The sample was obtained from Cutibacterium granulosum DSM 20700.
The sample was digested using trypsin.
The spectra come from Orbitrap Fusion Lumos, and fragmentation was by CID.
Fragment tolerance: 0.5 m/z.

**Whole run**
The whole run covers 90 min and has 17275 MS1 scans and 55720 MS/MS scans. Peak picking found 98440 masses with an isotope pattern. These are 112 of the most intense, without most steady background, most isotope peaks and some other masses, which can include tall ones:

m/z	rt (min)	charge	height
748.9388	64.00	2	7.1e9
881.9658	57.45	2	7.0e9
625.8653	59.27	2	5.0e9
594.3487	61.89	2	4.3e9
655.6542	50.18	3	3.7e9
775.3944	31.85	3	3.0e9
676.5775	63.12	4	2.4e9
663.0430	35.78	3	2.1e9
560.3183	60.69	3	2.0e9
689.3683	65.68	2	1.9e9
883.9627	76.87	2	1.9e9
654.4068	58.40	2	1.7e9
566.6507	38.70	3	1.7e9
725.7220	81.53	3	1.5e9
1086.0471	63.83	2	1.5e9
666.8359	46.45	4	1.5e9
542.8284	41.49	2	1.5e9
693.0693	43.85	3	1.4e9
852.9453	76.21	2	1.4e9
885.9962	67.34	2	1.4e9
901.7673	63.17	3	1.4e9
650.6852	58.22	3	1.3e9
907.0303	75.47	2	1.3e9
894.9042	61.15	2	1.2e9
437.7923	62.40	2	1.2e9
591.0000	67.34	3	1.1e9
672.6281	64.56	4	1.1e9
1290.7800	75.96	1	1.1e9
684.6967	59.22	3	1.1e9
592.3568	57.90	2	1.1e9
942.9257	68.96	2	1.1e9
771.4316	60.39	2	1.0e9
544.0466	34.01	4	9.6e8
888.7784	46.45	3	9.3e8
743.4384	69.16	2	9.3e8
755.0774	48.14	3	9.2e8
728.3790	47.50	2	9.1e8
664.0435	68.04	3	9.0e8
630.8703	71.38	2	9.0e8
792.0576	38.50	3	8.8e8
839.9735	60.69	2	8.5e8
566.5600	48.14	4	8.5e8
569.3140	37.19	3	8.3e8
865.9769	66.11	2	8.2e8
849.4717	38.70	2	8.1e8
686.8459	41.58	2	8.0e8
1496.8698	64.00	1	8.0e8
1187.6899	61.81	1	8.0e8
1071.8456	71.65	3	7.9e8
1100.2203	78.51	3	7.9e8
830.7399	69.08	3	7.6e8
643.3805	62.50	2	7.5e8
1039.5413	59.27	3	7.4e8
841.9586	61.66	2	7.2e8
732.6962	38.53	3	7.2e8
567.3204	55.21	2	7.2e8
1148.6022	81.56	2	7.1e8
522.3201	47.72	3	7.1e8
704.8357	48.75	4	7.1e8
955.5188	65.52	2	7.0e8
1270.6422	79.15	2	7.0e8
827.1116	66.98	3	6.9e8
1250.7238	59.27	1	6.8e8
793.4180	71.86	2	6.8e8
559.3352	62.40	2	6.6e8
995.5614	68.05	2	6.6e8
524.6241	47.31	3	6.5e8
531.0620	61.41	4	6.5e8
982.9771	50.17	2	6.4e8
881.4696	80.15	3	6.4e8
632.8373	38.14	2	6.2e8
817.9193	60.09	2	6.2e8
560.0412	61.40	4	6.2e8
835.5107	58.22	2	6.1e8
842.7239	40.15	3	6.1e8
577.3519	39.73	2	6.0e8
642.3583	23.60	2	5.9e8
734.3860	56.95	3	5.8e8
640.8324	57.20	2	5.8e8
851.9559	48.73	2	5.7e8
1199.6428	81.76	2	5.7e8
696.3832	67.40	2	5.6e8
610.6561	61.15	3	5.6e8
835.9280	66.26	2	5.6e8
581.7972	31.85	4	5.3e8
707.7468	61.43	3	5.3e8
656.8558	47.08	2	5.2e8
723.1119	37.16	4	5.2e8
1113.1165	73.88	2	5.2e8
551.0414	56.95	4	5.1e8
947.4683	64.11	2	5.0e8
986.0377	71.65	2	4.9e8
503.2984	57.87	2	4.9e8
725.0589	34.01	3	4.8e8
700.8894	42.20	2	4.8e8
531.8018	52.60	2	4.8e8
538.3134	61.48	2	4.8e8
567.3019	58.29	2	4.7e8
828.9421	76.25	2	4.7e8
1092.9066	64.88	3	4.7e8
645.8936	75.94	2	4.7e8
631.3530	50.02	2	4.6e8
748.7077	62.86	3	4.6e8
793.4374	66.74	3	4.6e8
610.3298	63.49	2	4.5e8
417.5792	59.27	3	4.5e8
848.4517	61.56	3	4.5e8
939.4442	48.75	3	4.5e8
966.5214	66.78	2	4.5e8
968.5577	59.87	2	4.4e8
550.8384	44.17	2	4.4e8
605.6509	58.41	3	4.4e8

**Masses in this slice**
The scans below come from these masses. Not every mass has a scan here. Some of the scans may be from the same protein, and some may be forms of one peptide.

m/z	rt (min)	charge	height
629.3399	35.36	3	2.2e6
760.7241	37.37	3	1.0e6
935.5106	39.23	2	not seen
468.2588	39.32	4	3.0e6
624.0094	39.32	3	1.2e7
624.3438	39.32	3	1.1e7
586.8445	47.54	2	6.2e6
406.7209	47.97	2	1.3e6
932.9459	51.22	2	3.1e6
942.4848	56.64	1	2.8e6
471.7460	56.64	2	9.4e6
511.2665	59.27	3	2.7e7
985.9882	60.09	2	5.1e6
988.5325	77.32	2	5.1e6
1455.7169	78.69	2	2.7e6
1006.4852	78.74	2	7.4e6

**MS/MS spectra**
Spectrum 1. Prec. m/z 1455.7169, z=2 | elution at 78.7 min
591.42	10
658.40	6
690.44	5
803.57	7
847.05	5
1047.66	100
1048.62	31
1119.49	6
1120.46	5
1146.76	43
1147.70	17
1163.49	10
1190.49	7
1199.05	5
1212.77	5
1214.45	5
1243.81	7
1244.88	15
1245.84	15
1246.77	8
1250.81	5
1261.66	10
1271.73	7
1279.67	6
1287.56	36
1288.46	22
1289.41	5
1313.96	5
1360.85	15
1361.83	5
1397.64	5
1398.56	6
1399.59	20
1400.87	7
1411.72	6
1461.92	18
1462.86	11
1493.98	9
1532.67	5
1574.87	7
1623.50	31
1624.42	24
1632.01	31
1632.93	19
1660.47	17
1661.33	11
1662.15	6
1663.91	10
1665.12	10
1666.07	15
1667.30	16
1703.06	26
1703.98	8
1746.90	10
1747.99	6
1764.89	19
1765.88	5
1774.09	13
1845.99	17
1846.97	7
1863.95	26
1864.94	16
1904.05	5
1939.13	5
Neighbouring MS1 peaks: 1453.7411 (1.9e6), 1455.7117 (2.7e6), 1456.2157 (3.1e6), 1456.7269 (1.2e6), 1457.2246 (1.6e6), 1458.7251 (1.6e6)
Marked peaks: 591.42 [y5], 690.44 [y6 +V], 803.57 [y7 +L], 1047.66 [y9 +PF], 1146.76 [y10 +V], 1245.84 [y11 +V], 1360.85 [y12 +D], 1461.92 [y13 +T], 1574.87 [y14 +L], 1632.01 [y15 +G], 1703.06 [y16 +A], 1774.09 [y17 +A], 1279.67 [b13], 1764.89 [b18], 1863.95 [b19 +V], 1119.49 [b11-H2O], 1190.49 [b12-H2O], 1261.66 [b13-H2O], 1532.67 [b16-H2O], 1746.90 [b18-H2O], 1845.99 [b19-H2O], 1048.62 [y9 iso1], 1147.70 [y10 iso1], 1246.77 [y11 iso1], 1361.83 [y12 iso1], 1462.86 [y13 iso1], 1632.93 [y15 iso1], 1703.98 [y16 iso1], 1765.88 [b18 iso1], 1864.94 [b19 iso1]
Interpretation: SVAGFSNSEEEAAGLTDVVPFLVEDSLK (highly likely)

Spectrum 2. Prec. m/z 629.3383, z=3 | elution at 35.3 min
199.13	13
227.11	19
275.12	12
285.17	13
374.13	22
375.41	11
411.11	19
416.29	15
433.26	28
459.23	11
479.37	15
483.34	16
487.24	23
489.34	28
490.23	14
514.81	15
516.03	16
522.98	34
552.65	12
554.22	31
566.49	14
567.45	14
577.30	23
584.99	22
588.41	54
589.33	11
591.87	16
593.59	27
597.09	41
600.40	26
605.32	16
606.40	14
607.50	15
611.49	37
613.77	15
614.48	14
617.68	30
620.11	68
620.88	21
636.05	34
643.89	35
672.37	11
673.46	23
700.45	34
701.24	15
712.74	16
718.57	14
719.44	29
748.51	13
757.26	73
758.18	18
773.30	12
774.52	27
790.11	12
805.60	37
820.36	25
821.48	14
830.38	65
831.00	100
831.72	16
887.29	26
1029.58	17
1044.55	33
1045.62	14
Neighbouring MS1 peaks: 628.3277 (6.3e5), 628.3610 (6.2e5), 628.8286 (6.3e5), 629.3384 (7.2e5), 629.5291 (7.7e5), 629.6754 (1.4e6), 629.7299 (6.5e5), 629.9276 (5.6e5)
Marked peaks: 275.12 [y2 +KK], 433.26 [y4 +TG], 605.32 [y6 +GD], 593.59 [y11²⁺], 643.89 [y12²⁺ +T], 700.45 [y13²⁺ +L], 757.26 [y14²⁺ +I], 830.38 [y15²⁺ +M[+15.9949]], 554.22 [y15³⁺], 887.29 [y16²⁺ +L], 591.87 [y16³⁺], 227.11 [b2 +IL], 374.13 [b3 +M[+15.9949]], 487.24 [b4 +I], 600.40 [b5 +L], 584.99 [b10²⁺], 199.13 [a2], 718.57 [y7 or b13-H2O²⁺]
Interpretation: ILM[+15.9949]ILTSHDQLGDTGKK (almost certain)

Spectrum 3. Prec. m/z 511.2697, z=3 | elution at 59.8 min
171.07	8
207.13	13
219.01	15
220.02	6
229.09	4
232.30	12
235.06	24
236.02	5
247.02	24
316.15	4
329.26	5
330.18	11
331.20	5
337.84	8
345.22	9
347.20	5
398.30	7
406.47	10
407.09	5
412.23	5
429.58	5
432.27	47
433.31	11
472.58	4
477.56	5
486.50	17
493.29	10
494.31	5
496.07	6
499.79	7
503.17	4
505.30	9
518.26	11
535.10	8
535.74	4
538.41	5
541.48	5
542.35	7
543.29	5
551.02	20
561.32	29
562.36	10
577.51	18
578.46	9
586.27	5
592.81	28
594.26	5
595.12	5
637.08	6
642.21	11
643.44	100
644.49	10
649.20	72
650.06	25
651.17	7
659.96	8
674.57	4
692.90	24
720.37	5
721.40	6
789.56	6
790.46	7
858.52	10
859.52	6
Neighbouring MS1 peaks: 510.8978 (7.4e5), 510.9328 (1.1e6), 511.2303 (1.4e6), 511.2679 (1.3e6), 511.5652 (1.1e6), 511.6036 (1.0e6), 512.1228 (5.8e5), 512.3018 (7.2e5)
Marked peaks: 232.30 [y2 +GR], 345.22 [y3 +L], 432.27 [y4 +S], 561.32 [y5 +E], 674.57 [y6 +L], 337.84 [y6²⁺], 789.56 [y7 +D], 858.52 [b7], 486.50 [b8²⁺ +L], 551.02 [b9²⁺ +E], 505.30 [precursor-H2O³⁺], 433.31 [y4 iso1], 562.36 [y5 iso1], 859.52 [b7 iso1]
Interpretation: WKLSPMDLESLGR (almost certain)

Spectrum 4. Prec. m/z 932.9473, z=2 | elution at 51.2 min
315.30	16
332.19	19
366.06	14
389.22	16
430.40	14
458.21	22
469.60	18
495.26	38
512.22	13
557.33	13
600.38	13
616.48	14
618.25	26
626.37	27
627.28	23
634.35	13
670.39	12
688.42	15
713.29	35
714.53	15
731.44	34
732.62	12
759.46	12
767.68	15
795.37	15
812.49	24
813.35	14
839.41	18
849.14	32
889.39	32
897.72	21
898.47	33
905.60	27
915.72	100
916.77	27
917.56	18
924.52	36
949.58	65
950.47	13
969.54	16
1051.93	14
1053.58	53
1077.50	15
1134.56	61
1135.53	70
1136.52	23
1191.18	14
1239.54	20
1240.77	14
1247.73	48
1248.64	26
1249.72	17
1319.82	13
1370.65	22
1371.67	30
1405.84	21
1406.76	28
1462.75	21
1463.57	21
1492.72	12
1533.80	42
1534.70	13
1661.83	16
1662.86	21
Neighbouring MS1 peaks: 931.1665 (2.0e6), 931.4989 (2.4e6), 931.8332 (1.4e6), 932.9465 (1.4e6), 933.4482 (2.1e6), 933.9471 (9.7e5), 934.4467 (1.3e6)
Marked peaks: none made
Interpretation: no reliable match

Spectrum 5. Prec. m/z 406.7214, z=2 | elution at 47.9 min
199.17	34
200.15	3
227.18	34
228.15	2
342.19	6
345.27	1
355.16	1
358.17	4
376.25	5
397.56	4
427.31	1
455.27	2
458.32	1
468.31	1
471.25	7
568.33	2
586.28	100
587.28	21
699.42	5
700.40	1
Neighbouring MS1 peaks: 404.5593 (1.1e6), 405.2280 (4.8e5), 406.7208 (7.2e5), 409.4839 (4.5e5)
Marked peaks: 358.17 [y3 +MAH], 471.25 [y4 +L], 586.28 [y5 +D], 699.42 [y6 +L], 342.19 [b3 +LLD], 455.27 [b4 +L], 199.17 [a2], 227.18 [b2 or y2], 587.28 [y5 iso1], 700.40 [y6 iso1]
Interpretation: LLDLMAH (almost certain)

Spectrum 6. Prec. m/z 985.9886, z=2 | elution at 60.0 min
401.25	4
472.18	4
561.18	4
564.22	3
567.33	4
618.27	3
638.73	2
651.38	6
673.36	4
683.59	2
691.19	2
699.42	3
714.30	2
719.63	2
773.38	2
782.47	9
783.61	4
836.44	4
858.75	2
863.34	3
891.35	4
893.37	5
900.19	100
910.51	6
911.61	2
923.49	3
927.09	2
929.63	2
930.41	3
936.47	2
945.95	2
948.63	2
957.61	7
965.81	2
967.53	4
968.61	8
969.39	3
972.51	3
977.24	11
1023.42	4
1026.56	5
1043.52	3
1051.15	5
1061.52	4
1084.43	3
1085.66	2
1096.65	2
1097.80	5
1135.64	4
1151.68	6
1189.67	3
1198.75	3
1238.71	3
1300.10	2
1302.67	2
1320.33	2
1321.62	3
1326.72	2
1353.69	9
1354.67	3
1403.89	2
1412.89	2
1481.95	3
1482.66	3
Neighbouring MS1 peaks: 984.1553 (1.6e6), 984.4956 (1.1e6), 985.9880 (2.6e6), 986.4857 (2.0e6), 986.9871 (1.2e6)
Marked peaks: 401.25 [y3 +LLR], 651.38 [y5 +SY], 782.47 [y6 +M], 910.51 [y7 +Q], 1151.68 [y9 +QI], 1238.71 [y10 +S], 1353.69 [y11 +D], 900.19 [y15²⁺], 618.27 [b6], 1061.52 [b10], 1189.67 [b11 +Q], 472.18 [b5-H2O], 930.41 [b9-H2O], 1043.52 [b10-H2O], 1302.67 [b12-H2O], 977.24 [precursor-H2O²⁺], 783.61 [y6 iso1], 911.61 [y7 iso1], 1354.67 [y11 iso1]
Interpretation: ATPGYQDSQIQMSYLLR (almost certain)

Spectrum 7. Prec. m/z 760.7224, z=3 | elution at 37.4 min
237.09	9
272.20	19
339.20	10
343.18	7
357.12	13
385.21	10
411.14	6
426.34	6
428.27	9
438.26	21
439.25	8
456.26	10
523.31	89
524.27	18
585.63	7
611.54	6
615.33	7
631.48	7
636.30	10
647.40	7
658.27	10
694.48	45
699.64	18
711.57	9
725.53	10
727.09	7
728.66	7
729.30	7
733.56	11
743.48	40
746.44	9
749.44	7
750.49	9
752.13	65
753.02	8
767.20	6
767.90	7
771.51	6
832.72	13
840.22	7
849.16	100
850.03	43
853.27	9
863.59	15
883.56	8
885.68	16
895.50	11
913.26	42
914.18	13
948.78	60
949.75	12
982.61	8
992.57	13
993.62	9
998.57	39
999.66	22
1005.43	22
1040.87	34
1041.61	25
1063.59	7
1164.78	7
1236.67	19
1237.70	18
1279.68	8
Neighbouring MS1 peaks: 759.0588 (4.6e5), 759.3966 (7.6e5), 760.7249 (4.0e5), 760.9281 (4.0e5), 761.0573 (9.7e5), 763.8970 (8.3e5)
Marked peaks: 699.64 [y10²⁺], 849.16 [y13²⁺ +PSD], 913.26 [y14²⁺ +K], 948.78 [y15²⁺ +A], 1005.43 [y16²⁺ +L], 1040.87 [y17²⁺ +A], 694.48 [y17³⁺], 727.09 [y18³⁺ +V], 272.20 [b3 +TVA], 385.21 [b4 +L], 456.26 [b5 +A], 883.56 [b9], 438.26 [b5-H2O], 750.49 [b8-H2O], 428.27 [a5], 439.25 [b5-H2O iso1]
Interpretation: TVALAKPSDREQGQWYFQR (highly likely)

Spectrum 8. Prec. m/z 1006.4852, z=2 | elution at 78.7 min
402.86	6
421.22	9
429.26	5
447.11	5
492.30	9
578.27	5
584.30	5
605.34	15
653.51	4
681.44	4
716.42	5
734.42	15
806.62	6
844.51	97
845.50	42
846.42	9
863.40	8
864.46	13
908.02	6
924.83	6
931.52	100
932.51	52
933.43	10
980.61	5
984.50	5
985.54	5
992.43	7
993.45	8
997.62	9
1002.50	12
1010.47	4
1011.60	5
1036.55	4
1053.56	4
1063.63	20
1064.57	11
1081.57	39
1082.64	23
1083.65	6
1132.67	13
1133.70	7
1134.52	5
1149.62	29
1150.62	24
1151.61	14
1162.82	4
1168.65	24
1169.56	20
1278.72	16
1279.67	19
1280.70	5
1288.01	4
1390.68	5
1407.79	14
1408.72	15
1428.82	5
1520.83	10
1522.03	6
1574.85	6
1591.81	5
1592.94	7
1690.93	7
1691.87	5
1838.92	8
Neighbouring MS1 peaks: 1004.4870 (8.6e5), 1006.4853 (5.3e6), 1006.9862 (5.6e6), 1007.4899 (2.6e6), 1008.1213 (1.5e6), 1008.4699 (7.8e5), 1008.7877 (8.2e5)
Marked peaks: 421.22 [y3 +VFR], 584.30 [y4 +Y], 844.51 [y6 +PY], 931.52 [y7 +S], 1002.50 [y8 +A], 1149.62 [y9 +F], 1278.72 [y10 +E], 1407.79 [y11 +E], 1520.83 [y12 +L], 492.30 [b4], 605.34 [b5 +L], 734.42 [b6 +E], 863.40 [b7 +E], 1010.47 [b8 +F], 1081.57 [b9 +A], 1168.65 [b10 +S], 1428.82 [b12 +PY], 1591.81 [b13 +Y], 1690.93 [b14 +V], 984.50 [y8-H2O], 1132.67 [y9-NH3], 1390.68 [y11-NH3], 716.42 [b6-H2O], 992.43 [b8-H2O], 993.45 [b8-NH3], 1063.63 [b9-H2O], 1053.56 [a9], 997.62 [precursor-H2O²⁺], 845.50 [y6 iso1], 932.51 [y7 iso1], 1064.57 [b9-H2O iso1], 1082.64 [b9 iso1], 1133.70 [y9-NH3 iso1], 1169.56 [b10 iso1], 1408.72 [y11 iso1], 1522.03 [y12 iso1], 1691.87 [b14 iso1]
Interpretation: TGFWLEEFASPYYVFR (almost certain)

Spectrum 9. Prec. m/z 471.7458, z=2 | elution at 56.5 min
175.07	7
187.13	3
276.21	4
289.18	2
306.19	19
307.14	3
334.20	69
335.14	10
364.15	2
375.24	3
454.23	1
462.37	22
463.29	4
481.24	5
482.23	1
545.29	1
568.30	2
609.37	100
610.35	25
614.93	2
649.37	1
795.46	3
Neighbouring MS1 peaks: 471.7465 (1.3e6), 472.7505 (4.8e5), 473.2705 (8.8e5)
Marked peaks: 175.07 [y1 +R], 276.21 [y2 +T], 375.24 [y3 +V], 462.37 [y4 +S], 609.37 [y5 +F], 795.46 [y6 +W], 334.20 [b2 +FW], 481.24 [b3 +F], 568.30 [b4 +S], 649.37 [b5-H2O], 306.19 [a2], 482.23 [b3 iso1], 610.35 [y5 iso1]
Interpretation: FWFSVTR (almost certain)

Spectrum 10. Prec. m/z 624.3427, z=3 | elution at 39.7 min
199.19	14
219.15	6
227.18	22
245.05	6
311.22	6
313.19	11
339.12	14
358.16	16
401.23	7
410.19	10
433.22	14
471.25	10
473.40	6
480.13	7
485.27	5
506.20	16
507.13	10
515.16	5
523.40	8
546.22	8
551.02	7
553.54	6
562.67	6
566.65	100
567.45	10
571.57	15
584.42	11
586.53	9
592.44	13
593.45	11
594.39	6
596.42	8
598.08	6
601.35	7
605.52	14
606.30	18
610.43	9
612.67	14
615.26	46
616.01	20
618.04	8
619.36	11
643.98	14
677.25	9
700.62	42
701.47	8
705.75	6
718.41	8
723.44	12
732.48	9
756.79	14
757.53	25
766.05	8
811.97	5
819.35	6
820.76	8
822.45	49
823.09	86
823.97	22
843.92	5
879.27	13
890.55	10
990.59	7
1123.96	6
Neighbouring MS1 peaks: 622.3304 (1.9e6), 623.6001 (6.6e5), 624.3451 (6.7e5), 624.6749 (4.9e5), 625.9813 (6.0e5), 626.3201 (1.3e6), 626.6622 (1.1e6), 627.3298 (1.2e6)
Marked peaks: 433.22 [y4], 605.52 [y6 +GD], 718.41 [y7 +L], 643.98 [y12²⁺], 700.62 [y13²⁺ +L], 756.79 [y14²⁺ +I], 822.45 [y15²⁺ +M], 879.27 [y16²⁺ +L], 586.53 [y16³⁺], 227.18 [b2 +IL], 358.16 [b3 +M], 471.25 [b4 +I], 584.42 [b5 +L], 199.19 [a2], 618.04 [precursor-H2O³⁺]
Interpretation: ILMILTSHDQLGDTGKK selected as M+1 (almost certain)

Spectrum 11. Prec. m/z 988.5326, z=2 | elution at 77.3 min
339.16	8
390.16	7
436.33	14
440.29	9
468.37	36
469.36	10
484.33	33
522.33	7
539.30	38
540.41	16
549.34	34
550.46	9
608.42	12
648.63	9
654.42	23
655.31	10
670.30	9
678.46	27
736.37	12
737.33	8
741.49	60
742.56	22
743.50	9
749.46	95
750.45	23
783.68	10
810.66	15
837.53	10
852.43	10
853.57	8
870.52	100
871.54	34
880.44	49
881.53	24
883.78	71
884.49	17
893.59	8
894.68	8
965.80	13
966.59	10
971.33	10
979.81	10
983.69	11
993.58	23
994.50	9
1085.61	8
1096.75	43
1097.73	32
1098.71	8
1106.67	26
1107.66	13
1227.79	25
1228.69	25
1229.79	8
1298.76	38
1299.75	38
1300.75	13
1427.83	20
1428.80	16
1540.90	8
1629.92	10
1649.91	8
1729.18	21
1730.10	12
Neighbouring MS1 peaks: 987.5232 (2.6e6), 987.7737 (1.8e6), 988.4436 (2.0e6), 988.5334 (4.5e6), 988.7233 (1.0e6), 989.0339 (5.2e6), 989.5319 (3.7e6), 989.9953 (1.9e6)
Marked peaks: 484.33 [y4], 654.42 [y6 +GI], 741.49 [y7 +S], 870.52 [y8 +E], 983.69 [y9 +I], 1096.75 [y10 +L], 1227.79 [y11 +M], 1298.76 [y12 +A], 1427.83 [y13 +E], 1540.90 [y14 +L], 883.78 [y16²⁺ +PQ], 436.33 [b4], 549.34 [b5 +L], 678.46 [b6 +E], 749.46 [b7 +A], 880.44 [b8 +M], 993.58 [b9 +L], 1106.67 [b10 +I], 1629.92 [b15], 852.43 [a8 or y8-H2O], 979.81 [precursor-H2O²⁺], 550.46 [b5 iso1], 655.31 [y6 iso1], 742.56 [y7 iso1], 750.45 [b7 iso1], 871.54 [y8 iso1], 881.53 [b8 iso1], 994.50 [b9 iso1], 1097.73 [y10 iso1], 1107.66 [b10 iso1], 1299.75 [y12 iso1], 1428.80 [y13 iso1]
Interpretation: [-17.0265]-QVPQLEAMLIESGIHVTK (almost certain)

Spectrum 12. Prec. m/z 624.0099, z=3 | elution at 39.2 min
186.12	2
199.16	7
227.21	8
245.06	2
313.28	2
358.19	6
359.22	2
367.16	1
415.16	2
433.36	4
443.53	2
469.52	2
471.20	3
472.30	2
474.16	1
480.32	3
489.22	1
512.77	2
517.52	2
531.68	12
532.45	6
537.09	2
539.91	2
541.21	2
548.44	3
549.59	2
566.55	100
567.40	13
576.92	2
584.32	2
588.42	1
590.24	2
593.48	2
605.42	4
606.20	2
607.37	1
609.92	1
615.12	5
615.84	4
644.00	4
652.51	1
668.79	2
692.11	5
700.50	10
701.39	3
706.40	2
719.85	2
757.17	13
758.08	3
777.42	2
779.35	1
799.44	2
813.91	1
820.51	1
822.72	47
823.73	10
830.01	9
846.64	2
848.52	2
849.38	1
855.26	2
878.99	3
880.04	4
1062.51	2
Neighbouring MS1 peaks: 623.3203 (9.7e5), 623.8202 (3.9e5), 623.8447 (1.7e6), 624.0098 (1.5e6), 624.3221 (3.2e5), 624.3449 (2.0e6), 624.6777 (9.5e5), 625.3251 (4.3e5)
Compared with scan 2, the neutral mass is about 15.99 Da lighter. Recurring here: that scan's b2, y4, y6, y11²⁺, y12²⁺ and y14²⁺. Moved by the same mass, divided by the ion's charge: that scan's b3 to 358.19, b4 to 471.20, y15²⁺ to 822.72, y16²⁺ to 878.99.
Marked peaks: 433.36 [y4], 548.44 [y5 +D], 605.42 [y6 +G], 593.48 [y11²⁺], 644.00 [y12²⁺ +T], 757.17 [y14²⁺ +IL], 822.72 [y15²⁺ +M], 878.99 [y16²⁺ +L], 227.21 [b2 +IL], 358.19 [b3 +M], 471.20 [b4 +I], 512.77 [b9²⁺], 566.55 [b5-H2O], 199.16 [a2], 700.50 [y13²⁺ or y7-H2O], 567.40 [b5-H2O iso1]
Interpretation: ILMILTSHDQLGDTGKK (almost certain)

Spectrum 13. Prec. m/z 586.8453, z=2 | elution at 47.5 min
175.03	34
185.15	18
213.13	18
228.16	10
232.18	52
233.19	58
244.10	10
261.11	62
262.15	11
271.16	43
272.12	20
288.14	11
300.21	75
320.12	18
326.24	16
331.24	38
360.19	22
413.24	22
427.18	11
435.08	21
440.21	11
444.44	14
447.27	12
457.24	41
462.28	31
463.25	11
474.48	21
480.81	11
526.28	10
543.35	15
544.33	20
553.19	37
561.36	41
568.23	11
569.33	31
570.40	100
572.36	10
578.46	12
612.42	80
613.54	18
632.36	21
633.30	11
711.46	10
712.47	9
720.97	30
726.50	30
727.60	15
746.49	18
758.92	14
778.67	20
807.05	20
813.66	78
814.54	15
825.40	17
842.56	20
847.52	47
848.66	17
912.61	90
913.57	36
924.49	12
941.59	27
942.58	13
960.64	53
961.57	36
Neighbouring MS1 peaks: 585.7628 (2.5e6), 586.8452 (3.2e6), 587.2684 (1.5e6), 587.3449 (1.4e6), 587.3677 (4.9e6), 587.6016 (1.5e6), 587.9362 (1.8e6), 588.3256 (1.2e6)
Marked peaks: 175.03 [y1 +R], 232.18 [y2 +G], 331.24 [y3 +V], 444.44 [y4 +L], 612.42 [y6 +PA], 726.50 [y7 +N], 813.66 [y8 +S], 912.61 [y9 +V], 261.11 [b2 +FL], 360.19 [b3 +V], 447.27 [b4 +S], 561.36 [b5 +N], 842.56 [b8 +PAL], 941.59 [b9 +V], 543.35 [b5-H2O], 544.33 [b5-NH3], 711.46 [b7-H2O], 825.40 [b8-NH3], 924.49 [b9-NH3], 233.19 [a2], 613.54 [y6 iso1], 727.60 [y7 iso1], 814.54 [y8 iso1], 913.57 [y9 iso1], 942.58 [b9 iso1]
Interpretation: FLVSNPALVGR (almost certain)

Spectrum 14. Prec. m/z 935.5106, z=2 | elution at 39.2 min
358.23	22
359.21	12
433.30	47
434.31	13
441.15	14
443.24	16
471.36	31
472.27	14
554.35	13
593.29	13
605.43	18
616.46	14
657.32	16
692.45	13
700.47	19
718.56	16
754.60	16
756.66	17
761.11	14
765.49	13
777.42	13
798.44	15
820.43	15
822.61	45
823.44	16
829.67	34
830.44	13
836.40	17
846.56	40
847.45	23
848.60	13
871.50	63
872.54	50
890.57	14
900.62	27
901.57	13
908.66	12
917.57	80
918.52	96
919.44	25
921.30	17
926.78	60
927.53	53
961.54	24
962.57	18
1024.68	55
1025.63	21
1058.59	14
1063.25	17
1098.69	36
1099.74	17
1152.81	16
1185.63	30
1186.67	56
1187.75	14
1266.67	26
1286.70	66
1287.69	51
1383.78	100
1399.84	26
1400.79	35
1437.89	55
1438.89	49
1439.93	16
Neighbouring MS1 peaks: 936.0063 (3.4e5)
Same neutral mass as scan 12, in a different charge state and at about the same time. The peaks in common include that scan's b3, b4, y4, y6, y11²⁺ and y15²⁺.
Marked peaks: 433.30 [y4], 605.43 [y6 +GD], 718.56 [y7 +L], 846.56 [y8 +Q], 961.54 [y9 +D], 1098.69 [y10 +H], 1185.63 [y11 +S], 593.29 [y11²⁺], 1286.70 [y12 +T], 1399.84 [y13 +L], 822.61 [y15²⁺ +MI], 358.23 [b3 +ILM], 471.36 [b4 +I], 1024.68 [b9], 1152.81 [b10 +Q], 1437.89 [b13 +LGD], 798.44 [b15²⁺ +TG], 754.60 [b7-H2O], 700.47 [y7-H2O or y13²⁺], 926.78 [precursor-H2O²⁺], 434.31 [y4 iso1], 847.45 [y8 iso1], 962.57 [y9 iso1], 1025.63 [b9 iso1], 1099.74 [y10 iso1], 1287.69 [y12 iso1], 1438.89 [b13 iso1]
Interpretation: ILMILTSHDQLGDTGKK (almost certain)

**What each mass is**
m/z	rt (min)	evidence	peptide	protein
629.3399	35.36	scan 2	ILM[+15.9949]ILTSHDQLGDTGKK	DJ-1/PfpI family protein (U1F889)
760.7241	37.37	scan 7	TVALAKPSDREQGQWYFQR	ADP/GDP-polyphosphate phosphotransferase (U1GJ79)
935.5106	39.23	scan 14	ILMILTSHDQLGDTGKK	DJ-1/PfpI family protein (U1F889)
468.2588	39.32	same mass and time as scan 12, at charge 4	ILMILTSHDQLGDTGKK	DJ-1/PfpI family protein (U1F889)
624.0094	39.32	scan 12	ILMILTSHDQLGDTGKK	DJ-1/PfpI family protein (U1F889)
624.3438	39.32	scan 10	ILMILTSHDQLGDTGKK selected as M+1	DJ-1/PfpI family protein (U1F889)
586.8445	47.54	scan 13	FLVSNPALVGR	AspT/YidE/YbjL antiporter duplication domain protein (U1GFQ9)
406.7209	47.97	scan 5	LLDLMAH	DJ-1/PfpI family protein (U1F889)
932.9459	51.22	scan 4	unknown	-
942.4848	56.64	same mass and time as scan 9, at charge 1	FWFSVTR	ADP/GDP-polyphosphate phosphotransferase (U1GJ79)
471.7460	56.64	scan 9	FWFSVTR	ADP/GDP-polyphosphate phosphotransferase (U1GJ79)
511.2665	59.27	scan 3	WKLSPMDLESLGR	ADP/GDP-polyphosphate phosphotransferase (U1GJ79)
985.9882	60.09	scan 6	ATPGYQDSQIQMSYLLR	AspT/YidE/YbjL antiporter duplication domain protein (U1GFQ9)
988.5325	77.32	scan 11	[-17.0265]-QVPQLEAMLIESGIHVTK	ADP/GDP-polyphosphate phosphotransferase (U1GJ79)
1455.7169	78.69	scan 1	SVAGFSNSEEEAAGLTDVVPFLVEDSLK	DJ-1/PfpI family protein (U1F889)
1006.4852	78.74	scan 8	TGFWLEEFASPYYVFR	DJ-1/PfpI family protein (U1F889)

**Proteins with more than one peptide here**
- Scans 1, 2, 5, 8, 10, 12 and 14: 4 peptides of DJ-1/PfpI family protein (H641_07807, U1F889). These scans cover residues 4-36, 156-183 and 221-227 of its 227 residues.
- Scans 3, 7, 9 and 11: 4 peptides of ADP/GDP-polyphosphate phosphotransferase (H641_01558, U1GJ79). These scans cover residues 125-143, 185-209 and 227-239 of its 311 residues.
- Scans 6 and 13: 2 peptides of AspT/YidE/YbjL antiporter duplication domain protein (H641_04468, U1GFQ9). These scans cover residues 203-219 and 274-284 of its 525 residues.